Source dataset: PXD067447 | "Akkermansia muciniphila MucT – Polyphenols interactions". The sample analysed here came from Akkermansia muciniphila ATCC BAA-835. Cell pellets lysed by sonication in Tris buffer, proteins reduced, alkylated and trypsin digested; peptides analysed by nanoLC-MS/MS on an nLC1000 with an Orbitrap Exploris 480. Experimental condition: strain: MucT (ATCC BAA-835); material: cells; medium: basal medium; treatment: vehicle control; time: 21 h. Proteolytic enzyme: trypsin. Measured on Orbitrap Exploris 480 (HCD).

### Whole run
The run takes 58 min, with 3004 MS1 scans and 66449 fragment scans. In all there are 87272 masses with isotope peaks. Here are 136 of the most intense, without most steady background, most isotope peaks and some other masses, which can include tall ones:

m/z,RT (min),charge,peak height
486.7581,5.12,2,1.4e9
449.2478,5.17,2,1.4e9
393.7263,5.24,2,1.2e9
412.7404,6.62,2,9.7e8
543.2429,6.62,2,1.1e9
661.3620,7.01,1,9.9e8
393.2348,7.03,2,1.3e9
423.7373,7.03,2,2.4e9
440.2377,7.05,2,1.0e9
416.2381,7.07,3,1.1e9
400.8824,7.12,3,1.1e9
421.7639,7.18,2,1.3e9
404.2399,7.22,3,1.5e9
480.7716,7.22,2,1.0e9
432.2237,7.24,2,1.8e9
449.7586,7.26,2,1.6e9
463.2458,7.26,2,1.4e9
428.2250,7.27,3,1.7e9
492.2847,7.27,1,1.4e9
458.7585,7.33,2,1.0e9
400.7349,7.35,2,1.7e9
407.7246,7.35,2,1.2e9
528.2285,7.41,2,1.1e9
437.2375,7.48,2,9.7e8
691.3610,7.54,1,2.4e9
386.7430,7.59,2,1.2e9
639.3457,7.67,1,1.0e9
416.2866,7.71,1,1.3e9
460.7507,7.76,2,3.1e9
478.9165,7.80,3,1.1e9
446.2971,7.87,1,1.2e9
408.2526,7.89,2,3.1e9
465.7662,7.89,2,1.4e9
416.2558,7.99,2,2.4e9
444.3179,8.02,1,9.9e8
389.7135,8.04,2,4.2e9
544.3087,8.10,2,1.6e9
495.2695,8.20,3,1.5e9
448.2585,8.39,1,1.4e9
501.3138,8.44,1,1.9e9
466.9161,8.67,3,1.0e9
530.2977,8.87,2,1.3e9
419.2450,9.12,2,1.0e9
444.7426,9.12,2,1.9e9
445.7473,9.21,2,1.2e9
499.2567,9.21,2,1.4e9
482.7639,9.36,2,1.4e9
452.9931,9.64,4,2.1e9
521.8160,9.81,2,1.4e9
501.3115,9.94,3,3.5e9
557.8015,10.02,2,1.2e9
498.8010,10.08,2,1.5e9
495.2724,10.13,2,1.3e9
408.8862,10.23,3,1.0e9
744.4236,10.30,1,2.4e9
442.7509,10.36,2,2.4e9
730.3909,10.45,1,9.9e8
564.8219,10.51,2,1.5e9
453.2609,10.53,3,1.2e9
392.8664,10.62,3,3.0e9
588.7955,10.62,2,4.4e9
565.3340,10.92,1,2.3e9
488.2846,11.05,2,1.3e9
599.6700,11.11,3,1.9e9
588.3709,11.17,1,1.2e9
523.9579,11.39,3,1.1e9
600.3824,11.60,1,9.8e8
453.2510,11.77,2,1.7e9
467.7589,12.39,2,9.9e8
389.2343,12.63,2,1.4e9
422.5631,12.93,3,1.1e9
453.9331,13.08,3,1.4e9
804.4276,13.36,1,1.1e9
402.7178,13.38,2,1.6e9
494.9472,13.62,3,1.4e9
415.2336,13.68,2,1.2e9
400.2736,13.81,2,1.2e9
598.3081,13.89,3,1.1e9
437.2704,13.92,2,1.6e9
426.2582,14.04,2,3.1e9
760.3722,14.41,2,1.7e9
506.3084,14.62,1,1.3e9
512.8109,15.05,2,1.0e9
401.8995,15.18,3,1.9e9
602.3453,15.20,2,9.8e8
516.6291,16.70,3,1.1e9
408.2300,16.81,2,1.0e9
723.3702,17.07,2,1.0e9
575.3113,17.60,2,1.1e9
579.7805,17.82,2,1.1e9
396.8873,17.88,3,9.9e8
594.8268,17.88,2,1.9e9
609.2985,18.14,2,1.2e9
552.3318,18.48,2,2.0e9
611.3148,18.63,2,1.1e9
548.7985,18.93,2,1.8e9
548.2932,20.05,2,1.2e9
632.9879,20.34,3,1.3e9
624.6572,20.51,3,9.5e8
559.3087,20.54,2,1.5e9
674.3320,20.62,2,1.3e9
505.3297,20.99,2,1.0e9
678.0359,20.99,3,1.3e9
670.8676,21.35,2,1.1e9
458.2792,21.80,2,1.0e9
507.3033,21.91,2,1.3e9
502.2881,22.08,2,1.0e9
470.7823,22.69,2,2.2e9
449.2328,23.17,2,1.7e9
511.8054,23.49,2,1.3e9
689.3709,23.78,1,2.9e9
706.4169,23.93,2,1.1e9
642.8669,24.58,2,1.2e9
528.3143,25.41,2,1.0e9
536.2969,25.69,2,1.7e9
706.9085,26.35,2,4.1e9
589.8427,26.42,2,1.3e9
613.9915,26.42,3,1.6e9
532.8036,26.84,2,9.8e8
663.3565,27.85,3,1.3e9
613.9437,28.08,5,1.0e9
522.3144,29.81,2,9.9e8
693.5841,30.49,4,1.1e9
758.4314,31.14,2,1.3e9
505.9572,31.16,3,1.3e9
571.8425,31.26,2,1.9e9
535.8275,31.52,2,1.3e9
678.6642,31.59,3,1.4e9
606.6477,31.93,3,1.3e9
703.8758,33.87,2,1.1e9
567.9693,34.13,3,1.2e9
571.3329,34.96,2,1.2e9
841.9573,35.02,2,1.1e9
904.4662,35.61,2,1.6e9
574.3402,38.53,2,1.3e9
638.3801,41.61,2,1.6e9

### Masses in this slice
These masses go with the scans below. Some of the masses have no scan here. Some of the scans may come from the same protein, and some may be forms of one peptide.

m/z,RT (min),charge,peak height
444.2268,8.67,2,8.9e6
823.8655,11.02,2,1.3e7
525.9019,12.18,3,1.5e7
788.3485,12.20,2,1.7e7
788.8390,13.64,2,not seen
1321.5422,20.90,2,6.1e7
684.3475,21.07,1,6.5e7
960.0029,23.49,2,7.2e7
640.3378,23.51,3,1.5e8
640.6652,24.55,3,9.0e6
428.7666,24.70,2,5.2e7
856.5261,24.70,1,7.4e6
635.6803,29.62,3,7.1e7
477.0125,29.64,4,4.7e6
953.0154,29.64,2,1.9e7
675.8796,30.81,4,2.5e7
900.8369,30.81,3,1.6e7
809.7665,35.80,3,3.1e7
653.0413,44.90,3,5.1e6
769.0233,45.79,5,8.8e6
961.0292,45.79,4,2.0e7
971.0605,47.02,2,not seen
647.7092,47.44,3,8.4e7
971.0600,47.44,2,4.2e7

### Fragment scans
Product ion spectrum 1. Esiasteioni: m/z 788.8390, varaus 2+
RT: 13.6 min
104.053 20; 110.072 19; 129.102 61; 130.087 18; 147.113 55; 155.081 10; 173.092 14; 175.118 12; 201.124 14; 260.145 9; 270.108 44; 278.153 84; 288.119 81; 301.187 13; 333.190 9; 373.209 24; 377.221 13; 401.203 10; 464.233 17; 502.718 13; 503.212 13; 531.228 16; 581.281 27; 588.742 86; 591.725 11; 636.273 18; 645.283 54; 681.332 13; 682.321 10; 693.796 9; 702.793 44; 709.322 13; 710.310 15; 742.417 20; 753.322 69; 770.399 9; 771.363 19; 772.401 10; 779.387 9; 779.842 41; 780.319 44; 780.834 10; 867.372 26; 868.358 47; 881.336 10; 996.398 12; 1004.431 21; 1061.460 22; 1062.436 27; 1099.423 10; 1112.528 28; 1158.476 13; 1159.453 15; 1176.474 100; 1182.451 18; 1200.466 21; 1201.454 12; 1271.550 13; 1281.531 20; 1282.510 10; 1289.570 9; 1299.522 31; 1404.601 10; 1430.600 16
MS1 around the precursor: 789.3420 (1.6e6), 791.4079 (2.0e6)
Interpreted peaks:
104.053  Imm-M
110.072  Imm-H
129.102  y1-H2O
130.087  y1-NH3
147.113  y1
155.081  b2-H2O
173.092  b2
201.124  int(TV)
260.145  y2-H2O
270.108  b3-H2O
278.153  y2
288.119  b3
373.209  a4
377.221  y3
401.203  b4
502.718  y9²⁺
531.228  y10²⁺
581.281  y5
588.742  y11²⁺
591.725  b12-H2O²⁺
636.273  y12-H2O²⁺
645.283  y12²⁺
693.796  y13-H2O²⁺
702.793  y13²⁺
710.310  b7
753.322  y7
779.842  prec-H2O²⁺
780.319  prec-NH3²⁺
867.372  y8
996.398  b10
1004.431  y9
1061.460  y10
1099.423  b11
1158.476  y11-H2O
1159.453  y11-NH3
1176.474  y11
1182.451  b12-H2O
1200.466  b12
1271.550  y12-H2O
1281.531  b13-H2O
1282.510  b13-NH3
1289.570  y12
1299.522  b13
1404.601  y13
Match: ATDIN[Deamidated]GHNGDCTVMK 0.95

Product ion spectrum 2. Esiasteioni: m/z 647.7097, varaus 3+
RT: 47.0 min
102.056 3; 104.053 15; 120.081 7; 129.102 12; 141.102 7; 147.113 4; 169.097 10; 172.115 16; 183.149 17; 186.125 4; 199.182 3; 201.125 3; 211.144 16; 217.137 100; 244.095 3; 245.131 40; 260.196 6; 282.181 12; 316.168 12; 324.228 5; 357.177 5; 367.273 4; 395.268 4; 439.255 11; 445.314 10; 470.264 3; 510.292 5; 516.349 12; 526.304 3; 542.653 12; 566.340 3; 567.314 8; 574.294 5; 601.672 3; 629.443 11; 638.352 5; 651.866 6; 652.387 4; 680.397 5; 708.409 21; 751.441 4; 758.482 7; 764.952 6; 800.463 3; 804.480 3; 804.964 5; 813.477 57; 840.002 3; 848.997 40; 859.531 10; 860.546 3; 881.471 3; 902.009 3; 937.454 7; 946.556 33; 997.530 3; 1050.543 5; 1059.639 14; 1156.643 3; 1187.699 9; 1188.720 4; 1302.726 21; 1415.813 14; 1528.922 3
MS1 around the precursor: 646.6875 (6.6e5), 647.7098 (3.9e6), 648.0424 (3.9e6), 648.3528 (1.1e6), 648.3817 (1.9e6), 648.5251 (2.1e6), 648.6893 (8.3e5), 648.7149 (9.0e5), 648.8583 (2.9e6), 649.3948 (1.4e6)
Interpreted peaks:
102.056  Imm-E
104.053  Imm-M
129.102  y1-H2O
141.102  int(AP-CO)
147.113  y1
169.097  int(AP)
183.149  int(PI-CO)
186.125  int(GK)
201.125  int(LS)
211.144  int(PI)
217.137  a2
244.095  int(DQ)
245.131  b2
260.196  y2
282.181  int(IAP)
316.168  b3
324.228  int(PII)
357.177  int(IDQ)
395.268  int(IAPI)
439.255  int(PIID)
445.314  y4
470.264  int(IIDQ)
516.349  y5
526.304  b5
542.653  y15³⁺
567.314  int(PIIDQ)
651.866  y12²⁺
680.397  int(PIIDQL)
708.409  y13²⁺
758.482  y7
764.952  y14²⁺
804.480  y15-H2O²⁺
804.964  y15-NH3²⁺
813.477  y15²⁺
848.997  y16²⁺
859.531  y8
946.556  y9
1059.639  y10
1187.699  y11
1302.726  y12
1415.813  y13
Match: MIAPIIDQLSTELAGKIK 0.99

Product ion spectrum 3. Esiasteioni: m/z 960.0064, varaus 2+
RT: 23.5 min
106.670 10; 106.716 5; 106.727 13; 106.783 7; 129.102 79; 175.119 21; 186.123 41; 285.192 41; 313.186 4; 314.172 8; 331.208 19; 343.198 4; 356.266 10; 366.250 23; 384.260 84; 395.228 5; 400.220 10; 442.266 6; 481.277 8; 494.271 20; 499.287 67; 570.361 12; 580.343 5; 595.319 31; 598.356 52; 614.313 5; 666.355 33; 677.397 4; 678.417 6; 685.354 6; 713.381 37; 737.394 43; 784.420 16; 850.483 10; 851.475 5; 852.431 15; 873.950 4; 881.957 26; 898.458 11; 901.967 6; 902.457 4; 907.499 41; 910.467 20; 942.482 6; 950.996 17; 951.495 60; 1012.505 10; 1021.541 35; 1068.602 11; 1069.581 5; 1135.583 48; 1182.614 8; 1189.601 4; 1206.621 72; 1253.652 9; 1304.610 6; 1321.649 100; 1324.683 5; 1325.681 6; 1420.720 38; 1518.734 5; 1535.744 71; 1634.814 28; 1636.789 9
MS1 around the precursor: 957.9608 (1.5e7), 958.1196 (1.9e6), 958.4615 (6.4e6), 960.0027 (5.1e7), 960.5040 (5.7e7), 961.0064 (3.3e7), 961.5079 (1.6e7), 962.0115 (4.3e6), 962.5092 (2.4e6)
Interpreted peaks:
129.102  a2
175.119  y1
186.123  int(GK)
285.192  b3
313.186  int(GLAA)
314.172  int(VDV)
331.208  y3
343.198  int(KVD)
356.266  a4
366.250  b4-H2O
384.260  b4
400.220  int(GKVD)
442.266  int(KVDV)
481.277  b5-H2O
494.271  y4
499.287  b5
570.361  a6
580.343  b6-H2O
595.319  y5
598.356  b6
666.355  y6
713.381  b7
737.394  y7
784.420  b8
850.483  y8
881.957  y17²⁺
898.458  b9
907.499  y9
910.467  y18²⁺
950.996  prec-H2O²⁺
951.495  prec-NH3²⁺
1012.505  b10
1021.541  y10
1135.583  y11
1182.614  b12
1189.601  y12-NH3
1206.621  y12
1253.652  b13
1304.610  y13-NH3
1321.649  y13
1324.683  b14
1325.681  b14 M+1
1420.720  y14
1535.744  y15
1634.814  y16
Match: VGKVDVDANNGLAATYGVR 0.99

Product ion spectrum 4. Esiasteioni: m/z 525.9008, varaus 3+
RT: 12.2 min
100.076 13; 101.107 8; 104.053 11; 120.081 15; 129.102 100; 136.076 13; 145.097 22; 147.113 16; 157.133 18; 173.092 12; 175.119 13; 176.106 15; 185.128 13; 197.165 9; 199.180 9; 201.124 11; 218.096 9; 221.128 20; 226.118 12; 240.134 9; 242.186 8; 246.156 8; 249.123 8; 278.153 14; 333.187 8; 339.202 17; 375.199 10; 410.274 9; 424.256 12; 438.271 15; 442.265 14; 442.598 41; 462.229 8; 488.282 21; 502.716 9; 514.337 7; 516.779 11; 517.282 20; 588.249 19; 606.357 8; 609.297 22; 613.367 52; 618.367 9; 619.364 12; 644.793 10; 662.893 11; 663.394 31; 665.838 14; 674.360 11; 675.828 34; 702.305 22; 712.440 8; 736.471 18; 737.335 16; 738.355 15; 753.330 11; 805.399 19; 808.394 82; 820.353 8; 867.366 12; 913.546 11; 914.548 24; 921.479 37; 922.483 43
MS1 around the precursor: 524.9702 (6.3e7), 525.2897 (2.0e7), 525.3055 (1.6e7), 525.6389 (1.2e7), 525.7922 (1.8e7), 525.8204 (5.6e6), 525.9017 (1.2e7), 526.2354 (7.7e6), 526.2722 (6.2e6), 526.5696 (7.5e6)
Relative to scan 1, this peptide measures about 0.98 Da lighter. Recurring here: scan 1's b2, y1, y2, y7, y8 and y9²⁺. Shifted by that mass, divided by the ion's charge: that scan's y11²⁺ to 588.249, y12²⁺ to 644.793, y13²⁺ to 702.305.
Interpreted peaks:
101.107  Imm-K
104.053  Imm-M
129.102  y1-H2O
145.097  a2
147.113  y1
173.092  b2
278.153  y2
502.716  y9²⁺
588.249  y11²⁺
644.793  y12²⁺
702.305  y13²⁺
753.330  y7
867.366  y8
Match: ATDINGHNGDCTVMK 0.90

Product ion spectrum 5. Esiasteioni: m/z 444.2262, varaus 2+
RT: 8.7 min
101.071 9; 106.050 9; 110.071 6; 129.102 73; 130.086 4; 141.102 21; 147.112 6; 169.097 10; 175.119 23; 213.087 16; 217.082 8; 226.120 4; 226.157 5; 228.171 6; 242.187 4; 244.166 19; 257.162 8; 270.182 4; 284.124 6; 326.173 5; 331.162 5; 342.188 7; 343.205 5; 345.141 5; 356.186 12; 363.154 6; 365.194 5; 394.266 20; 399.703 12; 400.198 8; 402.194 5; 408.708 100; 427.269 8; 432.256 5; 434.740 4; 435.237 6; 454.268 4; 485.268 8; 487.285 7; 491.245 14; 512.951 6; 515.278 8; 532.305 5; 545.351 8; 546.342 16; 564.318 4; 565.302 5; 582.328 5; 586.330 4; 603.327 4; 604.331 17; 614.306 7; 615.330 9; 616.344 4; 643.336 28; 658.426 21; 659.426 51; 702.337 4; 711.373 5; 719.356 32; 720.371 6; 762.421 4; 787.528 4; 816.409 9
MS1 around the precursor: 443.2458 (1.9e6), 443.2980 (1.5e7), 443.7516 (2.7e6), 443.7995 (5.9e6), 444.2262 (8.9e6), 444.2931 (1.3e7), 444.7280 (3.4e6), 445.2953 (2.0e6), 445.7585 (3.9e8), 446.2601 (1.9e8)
Interpreted peaks:
101.071  Imm-Q
106.050  y1
141.102  a2
169.097  b2
217.082  y2-H2O
284.124  b3
326.173  int(PDI)
345.141  y3-H2O
363.154  y3
399.703  y7-H2O²⁺
400.198  y7-NH3²⁺
408.708  y7²⁺
454.268  int(PDIK)
485.268  int(DIKQ)
491.245  y4
582.328  int(PDIKQ)
604.331  y5
719.356  y6
816.409  y7
Match: APDIKQES 0.99

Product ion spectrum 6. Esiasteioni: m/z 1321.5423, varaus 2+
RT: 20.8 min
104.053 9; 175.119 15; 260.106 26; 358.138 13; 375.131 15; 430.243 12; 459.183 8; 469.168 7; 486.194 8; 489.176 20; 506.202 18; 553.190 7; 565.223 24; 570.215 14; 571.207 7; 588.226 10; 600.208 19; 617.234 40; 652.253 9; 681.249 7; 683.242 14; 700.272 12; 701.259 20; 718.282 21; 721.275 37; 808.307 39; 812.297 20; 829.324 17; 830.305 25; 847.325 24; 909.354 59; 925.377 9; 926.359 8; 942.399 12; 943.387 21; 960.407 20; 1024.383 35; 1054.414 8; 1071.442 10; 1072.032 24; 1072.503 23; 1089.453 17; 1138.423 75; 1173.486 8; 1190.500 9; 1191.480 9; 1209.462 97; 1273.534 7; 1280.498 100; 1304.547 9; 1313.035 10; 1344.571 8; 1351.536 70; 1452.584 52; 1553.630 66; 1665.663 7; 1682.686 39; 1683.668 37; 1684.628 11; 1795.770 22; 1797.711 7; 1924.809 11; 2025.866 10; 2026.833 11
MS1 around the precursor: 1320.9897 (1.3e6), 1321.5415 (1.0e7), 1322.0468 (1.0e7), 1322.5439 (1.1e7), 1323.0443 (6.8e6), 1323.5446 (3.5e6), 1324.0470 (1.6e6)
Interpreted peaks: none
Match: no confident match

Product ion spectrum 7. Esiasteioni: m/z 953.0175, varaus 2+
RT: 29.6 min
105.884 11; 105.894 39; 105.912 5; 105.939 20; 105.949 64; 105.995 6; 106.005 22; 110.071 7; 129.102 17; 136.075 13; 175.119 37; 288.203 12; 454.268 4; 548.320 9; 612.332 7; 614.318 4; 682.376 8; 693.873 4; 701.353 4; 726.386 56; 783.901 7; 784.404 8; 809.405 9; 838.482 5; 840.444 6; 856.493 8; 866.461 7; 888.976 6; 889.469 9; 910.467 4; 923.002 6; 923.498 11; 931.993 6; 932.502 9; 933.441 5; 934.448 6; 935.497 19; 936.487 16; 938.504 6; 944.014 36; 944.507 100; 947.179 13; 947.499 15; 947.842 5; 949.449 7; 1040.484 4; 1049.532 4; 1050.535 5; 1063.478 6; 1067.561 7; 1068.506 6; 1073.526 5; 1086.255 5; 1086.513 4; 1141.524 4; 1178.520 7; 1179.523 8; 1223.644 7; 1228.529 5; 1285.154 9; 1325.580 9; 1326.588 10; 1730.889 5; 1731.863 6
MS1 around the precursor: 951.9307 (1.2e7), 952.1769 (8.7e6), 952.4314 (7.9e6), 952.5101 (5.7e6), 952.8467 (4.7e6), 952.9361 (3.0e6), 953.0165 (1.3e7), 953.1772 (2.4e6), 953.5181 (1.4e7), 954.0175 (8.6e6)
Interpreted peaks:
136.075  Imm-Y
175.119  y1
288.203  y2
454.268  b4
612.332  y10²⁺
682.376  b6
726.386  y12²⁺
783.901  y13²⁺
784.404  y13²⁺ M+1
809.405  b14²⁺
838.482  b7
840.444  y14²⁺
888.976  y15²⁺
935.497  b8-H2O
936.487  b8-NH3
944.014  prec-H2O²⁺
944.507  prec-NH3²⁺
1049.532  y9-H2O
1050.535  y9-NH3
1067.561  y9
1223.644  y10
1730.889  b15
Match: KPLDVERDPSGIFYIR 0.99

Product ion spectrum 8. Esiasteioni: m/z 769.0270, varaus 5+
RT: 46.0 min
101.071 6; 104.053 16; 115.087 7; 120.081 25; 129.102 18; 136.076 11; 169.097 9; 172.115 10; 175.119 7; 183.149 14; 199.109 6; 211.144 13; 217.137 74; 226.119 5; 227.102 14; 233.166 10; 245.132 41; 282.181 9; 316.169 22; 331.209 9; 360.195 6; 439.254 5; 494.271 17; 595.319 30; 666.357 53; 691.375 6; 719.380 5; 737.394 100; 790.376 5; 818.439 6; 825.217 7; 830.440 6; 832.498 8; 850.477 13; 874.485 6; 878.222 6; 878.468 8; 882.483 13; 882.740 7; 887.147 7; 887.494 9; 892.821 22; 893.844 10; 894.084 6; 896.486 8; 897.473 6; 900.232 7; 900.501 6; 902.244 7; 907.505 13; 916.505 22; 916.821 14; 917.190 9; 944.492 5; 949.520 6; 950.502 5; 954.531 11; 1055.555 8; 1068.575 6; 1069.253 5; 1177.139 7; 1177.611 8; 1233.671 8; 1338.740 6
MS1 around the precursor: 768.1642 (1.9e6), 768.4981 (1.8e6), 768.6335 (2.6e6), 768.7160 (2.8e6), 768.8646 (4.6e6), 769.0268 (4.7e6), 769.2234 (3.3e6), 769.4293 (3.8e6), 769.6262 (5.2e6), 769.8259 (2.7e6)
Compared with scan 3, the neutral mass is about 1922.10 Da heavier. The peaks in common include that scan's y1, y3, y4, y5, y6, y7, y8 and y9.
Interpreted peaks:
101.071  Imm-Q
104.053  Imm-M
136.076  Imm-Y
169.097  int(AP)
175.119  y1
183.149  int(PI-CO)
211.144  int(PI)
217.137  a2
245.132  b2
282.181  int(IAP)
316.169  b3
331.209  y3
360.195  y7-H2O²⁺
439.254  int(PIID)
494.271  y4
595.319  y5
666.357  y6
719.380  y7-H2O
737.394  y7
850.477  y8
882.483  b8
907.505  y9
949.520  y28³⁺
Match: MIAPIIDQLSTELAGKIKVGKVDVDANNGLAATYGVR 0.90

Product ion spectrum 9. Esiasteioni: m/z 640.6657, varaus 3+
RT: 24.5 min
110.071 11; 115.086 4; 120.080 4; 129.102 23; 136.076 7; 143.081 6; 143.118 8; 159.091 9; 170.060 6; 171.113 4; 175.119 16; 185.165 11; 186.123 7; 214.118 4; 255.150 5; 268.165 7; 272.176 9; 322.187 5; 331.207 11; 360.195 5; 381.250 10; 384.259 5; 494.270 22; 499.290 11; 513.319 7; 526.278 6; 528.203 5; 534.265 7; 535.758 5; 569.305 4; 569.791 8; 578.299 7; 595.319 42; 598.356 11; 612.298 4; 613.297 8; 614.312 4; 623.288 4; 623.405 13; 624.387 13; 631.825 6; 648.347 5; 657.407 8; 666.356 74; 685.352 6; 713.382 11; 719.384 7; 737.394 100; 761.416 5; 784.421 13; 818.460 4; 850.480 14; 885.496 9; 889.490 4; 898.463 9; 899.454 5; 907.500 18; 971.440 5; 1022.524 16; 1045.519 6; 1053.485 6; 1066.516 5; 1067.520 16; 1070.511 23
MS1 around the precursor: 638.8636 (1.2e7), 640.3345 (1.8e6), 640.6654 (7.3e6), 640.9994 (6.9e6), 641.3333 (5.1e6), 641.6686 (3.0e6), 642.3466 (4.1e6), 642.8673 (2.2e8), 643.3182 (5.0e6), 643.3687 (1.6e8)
Relative to scan 3, this peptide measures about 0.98 Da heavier. The peaks in common include that scan's y1, y3, y4, y5, y6, y7, y8 and y9. Shifted by that mass: that scan's y10 to 1022.524.
Interpreted peaks:
115.086  int(AA-CO)
129.102  a2
136.076  Imm-Y
143.081  int(AA)
143.118  int(GL-CO)
171.113  int(GL)
175.119  y1
186.123  int(GK)
268.165  b3-NH3
331.207  y3
360.195  y7-H2O²⁺
384.259  b4
494.270  y4
499.290  b5
535.758  b11²⁺
595.319  y5
598.356  b6
648.347  y6-H2O
666.356  y6
713.382  b7
719.384  y7-H2O
737.394  y7
784.421  b8
850.480  y8
889.490  y9-H2O
898.463  b9
907.500  y9
1022.524  y10
1053.485  b11-NH3
1070.511  b11
Match: VGKVDVDANN[Deamidated]GLAATYGVR 0.98

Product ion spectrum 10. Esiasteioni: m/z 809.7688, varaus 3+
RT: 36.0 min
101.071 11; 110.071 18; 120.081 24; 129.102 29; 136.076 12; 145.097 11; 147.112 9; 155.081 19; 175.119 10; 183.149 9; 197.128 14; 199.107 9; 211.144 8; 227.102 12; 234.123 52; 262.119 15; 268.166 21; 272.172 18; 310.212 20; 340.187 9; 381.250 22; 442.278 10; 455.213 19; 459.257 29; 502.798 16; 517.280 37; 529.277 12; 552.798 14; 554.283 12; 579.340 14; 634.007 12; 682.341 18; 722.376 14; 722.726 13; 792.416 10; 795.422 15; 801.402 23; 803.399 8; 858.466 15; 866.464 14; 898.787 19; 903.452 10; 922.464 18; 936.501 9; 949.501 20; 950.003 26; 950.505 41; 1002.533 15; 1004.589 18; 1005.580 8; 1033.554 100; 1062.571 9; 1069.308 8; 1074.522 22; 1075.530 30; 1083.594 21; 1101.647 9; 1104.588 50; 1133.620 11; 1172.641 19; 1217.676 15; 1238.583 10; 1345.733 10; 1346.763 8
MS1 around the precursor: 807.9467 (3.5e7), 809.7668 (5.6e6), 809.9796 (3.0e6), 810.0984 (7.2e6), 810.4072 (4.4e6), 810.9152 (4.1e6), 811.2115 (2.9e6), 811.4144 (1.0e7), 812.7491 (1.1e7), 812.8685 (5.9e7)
Interpreted peaks:
101.071  Imm-Q
110.071  Imm-H
120.081  Imm-F
155.081  int(PG)
175.119  y1
183.149  int(LP-CO)
197.128  int(VP)
211.144  int(LP)
234.123  a2
262.119  b2
268.166  int(PGL)
272.172  y2
340.187  int(PLE)
381.250  int(GLPL)
442.278  y4
455.213  int(PLED)
517.280  y10²⁺
529.277  b5
552.798  y11²⁺
554.283  int(PLEDV)
579.340  y5
682.341  int(PLEDVQ)
722.726  y21³⁺
936.501  y9
950.003  y18²⁺
950.505  y18²⁺ M+1
1033.554  y10
1083.594  y21²⁺
1104.588  y11
1217.676  y12
1345.733  y13
Match: NFPGLPLEDVQIAPGSNVHAVPR 0.99

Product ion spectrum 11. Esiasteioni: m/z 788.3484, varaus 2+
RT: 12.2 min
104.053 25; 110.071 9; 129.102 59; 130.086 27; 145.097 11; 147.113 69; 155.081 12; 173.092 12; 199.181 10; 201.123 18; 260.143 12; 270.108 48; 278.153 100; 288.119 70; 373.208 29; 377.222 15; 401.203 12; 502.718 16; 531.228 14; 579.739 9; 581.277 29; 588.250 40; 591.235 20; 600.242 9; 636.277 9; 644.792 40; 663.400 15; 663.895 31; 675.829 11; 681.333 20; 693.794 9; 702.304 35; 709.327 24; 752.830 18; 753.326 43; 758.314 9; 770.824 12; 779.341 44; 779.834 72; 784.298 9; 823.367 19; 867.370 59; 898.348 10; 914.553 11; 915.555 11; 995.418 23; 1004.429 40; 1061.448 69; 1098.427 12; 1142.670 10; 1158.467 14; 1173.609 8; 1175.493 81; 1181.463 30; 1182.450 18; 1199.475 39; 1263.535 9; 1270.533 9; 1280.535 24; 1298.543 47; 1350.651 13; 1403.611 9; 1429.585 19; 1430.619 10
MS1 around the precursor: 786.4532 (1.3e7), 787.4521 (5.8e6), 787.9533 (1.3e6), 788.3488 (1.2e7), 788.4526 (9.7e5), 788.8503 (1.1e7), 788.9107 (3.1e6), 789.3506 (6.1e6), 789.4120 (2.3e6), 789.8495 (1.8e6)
The same neutral mass as scan 4, in a different charge state and at about the same time. The peaks in common include that scan's y1, y2, y7, y8, y9²⁺, y11²⁺, y12²⁺ and y13²⁺.
Interpreted peaks:
104.053  Imm-M
110.071  Imm-H
129.102  y1-H2O
130.086  y1-NH3
145.097  a2
147.113  y1
155.081  b2-H2O
173.092  b2
201.123  int(TV)
260.143  y2-H2O
270.108  b3-H2O
278.153  y2
288.119  b3
373.208  a4
377.222  y3
401.203  b4
502.718  y9²⁺
531.228  y10²⁺
579.739  y11-NH3²⁺
581.277  y5
588.250  y11²⁺
591.235  b12-H2O²⁺
600.242  b12²⁺
636.277  y12-NH3²⁺
644.792  y12²⁺
681.333  a7
693.794  y13-NH3²⁺
702.304  y13²⁺
709.327  b7
752.830  y14²⁺
753.326  y7
779.341  prec-H2O²⁺
779.834  prec-NH3²⁺
823.367  b8
867.370  y8
995.418  b10
1004.429  y9
1061.448  y10
1098.427  b11
1158.467  y11-NH3
1175.493  y11
1181.463  b12-H2O
1182.450  b12-NH3
1199.475  b12
1280.535  b13-H2O
1298.543  b13
1403.611  y13
1429.585  b14
Match: ATDINGHNGDCTVMK 0.99

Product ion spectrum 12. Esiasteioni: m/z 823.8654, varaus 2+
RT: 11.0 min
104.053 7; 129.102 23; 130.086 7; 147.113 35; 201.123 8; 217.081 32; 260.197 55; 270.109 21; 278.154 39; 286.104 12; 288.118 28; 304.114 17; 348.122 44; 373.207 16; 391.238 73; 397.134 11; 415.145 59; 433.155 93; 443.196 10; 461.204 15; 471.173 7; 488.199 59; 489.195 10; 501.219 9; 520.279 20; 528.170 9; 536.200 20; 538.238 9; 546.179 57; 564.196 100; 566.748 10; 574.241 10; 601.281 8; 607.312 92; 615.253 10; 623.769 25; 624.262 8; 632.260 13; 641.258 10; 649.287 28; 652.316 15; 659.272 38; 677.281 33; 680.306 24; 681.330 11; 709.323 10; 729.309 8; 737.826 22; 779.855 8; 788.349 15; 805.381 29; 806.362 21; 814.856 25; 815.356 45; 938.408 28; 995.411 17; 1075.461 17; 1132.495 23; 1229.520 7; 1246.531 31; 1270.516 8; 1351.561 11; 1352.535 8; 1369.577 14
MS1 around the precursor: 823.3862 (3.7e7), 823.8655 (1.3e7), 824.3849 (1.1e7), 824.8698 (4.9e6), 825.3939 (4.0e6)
Compared with scan 11, the neutral mass is about 71.03 Da heavier. Shared peaks include that scan's b3, b7, b10, y1 and y2. Shifted by that mass: that scan's b12 to 1270.516, b13 to 1369.577, y5 to 652.316, y8 to 938.408, y9 to 1075.461.
Interpreted peaks:
104.053  Imm-M
129.102  y1-H2O
130.086  y1-NH3
147.113  y1
270.109  b3-H2O
278.154  y2
288.118  b3
538.238  y9²⁺
566.748  y10²⁺
615.253  y11-NH3²⁺
623.769  y11²⁺
652.316  y5
680.306  y12²⁺
681.330  a7
709.323  b7
729.309  y13-NH3²⁺
737.826  y13²⁺
788.349  y14²⁺
806.362  y7-H2O
814.856  prec-H2O²⁺
815.356  prec-NH3²⁺
938.408  y8
995.411  b10
1075.461  y9
1132.495  y10
1229.520  y11-NH3
1246.531  y11
1270.516  b12
1351.561  b13-H2O
1369.577  b13
Match: ATDINGHNGDC[Propionamide]TVMK 0.75

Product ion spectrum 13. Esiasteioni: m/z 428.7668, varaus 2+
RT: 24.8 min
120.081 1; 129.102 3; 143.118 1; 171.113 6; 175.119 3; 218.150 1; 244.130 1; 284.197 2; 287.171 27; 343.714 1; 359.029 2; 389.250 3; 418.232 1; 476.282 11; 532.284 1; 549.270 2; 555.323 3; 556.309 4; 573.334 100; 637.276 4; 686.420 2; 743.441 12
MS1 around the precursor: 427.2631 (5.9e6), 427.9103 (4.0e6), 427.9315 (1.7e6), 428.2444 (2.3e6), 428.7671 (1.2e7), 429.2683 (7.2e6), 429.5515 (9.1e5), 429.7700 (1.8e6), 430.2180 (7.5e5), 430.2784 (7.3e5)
Interpreted peaks:
143.118  a2
171.113  b2
175.119  y1
284.197  b3
287.171  y5²⁺
343.714  y6²⁺
389.250  y3
476.282  y4
555.323  y5-H2O
556.309  y5-NH3
573.334  y5
686.420  y6
743.441  y7
Match: LGIPSTLR 0.99

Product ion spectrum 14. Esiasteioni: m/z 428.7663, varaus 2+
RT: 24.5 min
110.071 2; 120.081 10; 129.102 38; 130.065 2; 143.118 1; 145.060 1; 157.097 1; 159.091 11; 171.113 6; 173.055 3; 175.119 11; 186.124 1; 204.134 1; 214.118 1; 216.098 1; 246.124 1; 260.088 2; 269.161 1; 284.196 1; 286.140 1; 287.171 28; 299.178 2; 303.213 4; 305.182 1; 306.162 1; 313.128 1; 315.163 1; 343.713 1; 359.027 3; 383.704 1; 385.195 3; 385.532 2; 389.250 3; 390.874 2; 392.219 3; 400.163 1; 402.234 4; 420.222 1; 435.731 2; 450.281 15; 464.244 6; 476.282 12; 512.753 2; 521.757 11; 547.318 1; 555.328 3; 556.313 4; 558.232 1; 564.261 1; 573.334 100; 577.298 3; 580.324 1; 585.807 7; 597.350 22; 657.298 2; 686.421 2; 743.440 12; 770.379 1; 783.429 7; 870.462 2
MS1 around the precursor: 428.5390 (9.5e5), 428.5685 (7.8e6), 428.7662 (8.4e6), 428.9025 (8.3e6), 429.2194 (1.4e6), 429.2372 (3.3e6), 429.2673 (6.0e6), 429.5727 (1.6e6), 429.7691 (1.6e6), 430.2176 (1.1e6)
The same precursor as scan 13 and at about the same time. Recurring here: scan 13's y1, y3, y4, y5, y5²⁺, y6, y6²⁺ and y7.
Interpreted peaks:
143.118  a2
171.113  b2
175.119  y1
284.196  b3
286.140  int(PST)
287.171  y5²⁺
343.713  y6²⁺
389.250  y3
476.282  y4
555.328  y5-H2O
556.313  y5-NH3
573.334  y5
686.421  y6
743.440  y7
Match: LGIPSTLR 0.99
Probable co-eluting peptide: LKDGSWFFKR [z=3] - y2 303.213, y3 450.281, y4 597.350, y5 783.429, y6 870.462

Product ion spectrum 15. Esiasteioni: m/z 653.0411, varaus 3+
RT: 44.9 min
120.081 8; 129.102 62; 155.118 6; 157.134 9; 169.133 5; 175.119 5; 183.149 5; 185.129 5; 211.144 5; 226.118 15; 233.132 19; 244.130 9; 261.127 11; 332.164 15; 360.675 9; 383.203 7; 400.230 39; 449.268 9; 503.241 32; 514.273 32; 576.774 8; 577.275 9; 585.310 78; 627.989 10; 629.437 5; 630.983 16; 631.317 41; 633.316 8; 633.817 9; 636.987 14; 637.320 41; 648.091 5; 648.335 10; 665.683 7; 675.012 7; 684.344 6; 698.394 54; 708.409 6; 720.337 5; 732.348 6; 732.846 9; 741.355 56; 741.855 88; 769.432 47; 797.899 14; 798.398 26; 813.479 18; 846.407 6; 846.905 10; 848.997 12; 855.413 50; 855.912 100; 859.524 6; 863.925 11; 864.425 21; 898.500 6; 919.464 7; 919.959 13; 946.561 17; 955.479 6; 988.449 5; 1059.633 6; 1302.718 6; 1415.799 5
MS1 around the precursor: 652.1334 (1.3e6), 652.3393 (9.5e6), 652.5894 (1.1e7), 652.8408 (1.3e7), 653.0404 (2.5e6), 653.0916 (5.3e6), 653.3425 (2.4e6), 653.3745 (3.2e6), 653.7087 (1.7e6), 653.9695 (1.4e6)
Compared with scan 2, this peptide measures about 15.99 Da heavier. The peaks in common include that scan's y8, y9, y10, y12, y13, y13²⁺, y15²⁺ and y16²⁺. Shifted by that mass: that scan's b2 to 261.127, b3 to 332.164.
Interpreted peaks:
129.102  y1-H2O
233.132  a2
261.127  b2
332.164  b3
629.437  y6
708.409  y13²⁺
813.479  y15²⁺
848.997  y16²⁺
859.524  y8
946.561  y9
1059.633  y10
1302.718  y12
1415.799  y13
Match: M[Oxidation]IAPIIDQLSTELAGKIK 0.90
Probable co-eluting peptide: ERYRDLGDFITDLDKAIANPAGR [z=4] - y1 175.119, y4 400.230, y5 514.273, y6 585.310, y7 698.394, b5 720.337, y8 769.432

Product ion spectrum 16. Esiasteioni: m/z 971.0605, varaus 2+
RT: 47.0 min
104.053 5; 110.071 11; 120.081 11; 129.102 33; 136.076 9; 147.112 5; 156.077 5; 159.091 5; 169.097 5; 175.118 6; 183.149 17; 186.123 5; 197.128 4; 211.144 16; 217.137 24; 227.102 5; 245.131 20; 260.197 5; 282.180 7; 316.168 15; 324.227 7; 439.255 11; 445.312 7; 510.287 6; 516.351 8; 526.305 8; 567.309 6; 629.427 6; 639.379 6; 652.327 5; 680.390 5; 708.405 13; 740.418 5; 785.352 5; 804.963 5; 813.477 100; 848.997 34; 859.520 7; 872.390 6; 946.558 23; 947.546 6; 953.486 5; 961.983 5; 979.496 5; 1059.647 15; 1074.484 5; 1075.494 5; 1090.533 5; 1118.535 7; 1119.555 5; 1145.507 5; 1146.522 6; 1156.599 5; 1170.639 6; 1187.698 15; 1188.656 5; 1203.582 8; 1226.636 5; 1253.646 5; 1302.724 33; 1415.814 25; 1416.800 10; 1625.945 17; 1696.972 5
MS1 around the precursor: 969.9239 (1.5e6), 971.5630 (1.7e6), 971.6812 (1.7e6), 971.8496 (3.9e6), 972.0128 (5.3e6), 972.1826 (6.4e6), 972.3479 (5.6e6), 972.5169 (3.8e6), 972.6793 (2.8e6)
The same neutral mass as scan 2, at another charge and at about the same time. Shared peaks include scan 2's y9, y10, y11, y12, y13, y13²⁺, y15²⁺ and y16²⁺.
Interpreted peaks:
104.053  Imm-M
129.102  y1-H2O
147.112  y1
169.097  int(AP)
183.149  int(PI-CO)
186.123  int(GK)
211.144  int(PI)
217.137  a2
245.131  b2
260.197  y2
282.180  int(IAP)
316.168  b3
324.227  int(PII)
439.255  int(PIID)
445.312  y4
516.351  y5
526.305  b5
567.309  int(PIIDQ)
629.427  y6
708.405  y13²⁺
804.963  y15-NH3²⁺
813.477  y15²⁺
848.997  y16²⁺
859.520  y8
946.558  y9
1059.647  y10
1187.698  y11
1302.724  y12
1415.814  y13
1625.945  y15
1696.972  y16
Match: MIAPIIDQLSTELAGKIK 0.99

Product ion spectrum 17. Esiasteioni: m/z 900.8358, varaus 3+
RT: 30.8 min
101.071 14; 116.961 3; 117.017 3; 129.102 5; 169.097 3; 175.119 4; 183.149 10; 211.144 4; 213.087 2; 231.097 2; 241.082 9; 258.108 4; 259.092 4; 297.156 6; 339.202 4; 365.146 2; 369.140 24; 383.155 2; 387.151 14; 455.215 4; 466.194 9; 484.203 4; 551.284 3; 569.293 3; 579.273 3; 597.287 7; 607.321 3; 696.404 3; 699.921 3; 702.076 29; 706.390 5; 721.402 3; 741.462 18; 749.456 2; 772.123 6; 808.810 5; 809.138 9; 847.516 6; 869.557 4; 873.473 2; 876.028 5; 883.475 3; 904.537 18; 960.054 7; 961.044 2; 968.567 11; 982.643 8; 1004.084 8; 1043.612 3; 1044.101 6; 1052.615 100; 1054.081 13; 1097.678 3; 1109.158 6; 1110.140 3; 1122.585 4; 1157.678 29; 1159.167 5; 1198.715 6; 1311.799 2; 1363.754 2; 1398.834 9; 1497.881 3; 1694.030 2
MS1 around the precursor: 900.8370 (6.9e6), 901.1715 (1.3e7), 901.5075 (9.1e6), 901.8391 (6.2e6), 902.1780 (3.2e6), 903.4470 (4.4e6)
Interpreted peaks:
101.071  Imm-Q
169.097  int(PA)
175.119  y1
183.149  int(PL-CO)
211.144  int(PL)
231.097  a2
241.082  b2-H2O
258.108  int(EQ)
259.092  b2
297.156  int(PAQ)
339.202  int(QPL)
369.140  b3-H2O
387.151  b3
466.194  b4-H2O
484.203  b4
569.293  a5
579.273  b5-H2O
597.287  b5
699.921  y12²⁺
741.462  y6
749.456  y13²⁺
772.123  y22³⁺
847.516  y15²⁺
869.557  y7
876.028  y16²⁺
904.537  y17²⁺
960.054  y18-NH3²⁺
968.567  y18²⁺
982.643  y8
1004.084  y19²⁺
1043.612  y20-H2O²⁺
1044.101  y20-NH3²⁺
1052.615  y20²⁺
1097.678  y9
1109.158  y21²⁺
1157.678  y22²⁺
1198.715  y10
1311.799  y11
1398.834  y12
1694.030  y15
Match: EEQPLPAQGGPVVSITDLKPVKLER 0.99

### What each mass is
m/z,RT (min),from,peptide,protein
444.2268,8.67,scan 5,APDIKQES,Aspartyl protease (B2UNU1)
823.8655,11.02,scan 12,ATDINGHNGDC[Propionamide]TVMK (uncertain),"Aspartyl protease (B2UNU1), if the peptide is right"
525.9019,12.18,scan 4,ATDINGHNGDCTVMK,Aspartyl protease (B2UNU1)
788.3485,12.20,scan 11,ATDINGHNGDCTVMK,Aspartyl protease (B2UNU1)
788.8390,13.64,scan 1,ATDIN[Deamidated]GHNGDCTVMK,Aspartyl protease (B2UNU1)
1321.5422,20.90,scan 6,unknown,-
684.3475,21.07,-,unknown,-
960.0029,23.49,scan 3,VGKVDVDANNGLAATYGVR,Thioredoxin (B2UPZ3)
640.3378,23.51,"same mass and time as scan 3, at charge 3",VGKVDVDANNGLAATYGVR,Thioredoxin (B2UPZ3)
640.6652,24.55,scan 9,VGKVDVDANN[Deamidated]GLAATYGVR,Thioredoxin (B2UPZ3)
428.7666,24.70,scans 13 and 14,LGIPSTLR,Aspartyl protease (B2UNU1)
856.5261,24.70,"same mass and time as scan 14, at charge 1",LGIPSTLR,Aspartyl protease (B2UNU1)
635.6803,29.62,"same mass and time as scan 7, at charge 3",KPLDVERDPSGIFYIR,Aspartyl protease (B2UNU1)
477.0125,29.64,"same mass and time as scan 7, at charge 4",KPLDVERDPSGIFYIR,Aspartyl protease (B2UNU1)
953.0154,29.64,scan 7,KPLDVERDPSGIFYIR,Aspartyl protease (B2UNU1)
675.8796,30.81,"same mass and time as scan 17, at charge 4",EEQPLPAQGGPVVSITDLKPVKLER,Aspartyl protease (B2UNU1)
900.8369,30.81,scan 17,EEQPLPAQGGPVVSITDLKPVKLER,Aspartyl protease (B2UNU1)
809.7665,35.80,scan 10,NFPGLPLEDVQIAPGSNVHAVPR,Aspartyl protease (B2UNU1)
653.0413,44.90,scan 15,M[Oxidation]IAPIIDQLSTELAGKIK,Thioredoxin (B2UPZ3)
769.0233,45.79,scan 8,MIAPIIDQLSTELAGKIKVGKVDVDANNGLAATYGVR,Thioredoxin (B2UPZ3)
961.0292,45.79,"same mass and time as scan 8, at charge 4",MIAPIIDQLSTELAGKIKVGKVDVDANNGLAATYGVR,Thioredoxin (B2UPZ3)
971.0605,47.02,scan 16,MIAPIIDQLSTELAGKIK,Thioredoxin (B2UPZ3)
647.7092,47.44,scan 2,MIAPIIDQLSTELAGKIK,Thioredoxin (B2UPZ3)
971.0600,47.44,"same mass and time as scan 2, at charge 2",MIAPIIDQLSTELAGKIK,Thioredoxin (B2UPZ3)

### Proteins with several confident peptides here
- Scans 1, 4, 5, 7, 10, 11, 13, 14 and 17: 6 peptides of Aspartyl protease (Amuc_0473, B2UNU1). These scans cover residues 25-49, 88-110, 181-196, 236-258 and 316-323 of its 323 residues. Scan 12 may belong here too.
- Scans 2, 3, 8, 9, 15 and 16: 3 peptides of Thioredoxin (Amuc_0691, B2UPZ3). These scans cover residues 35-71 of its 105 residues.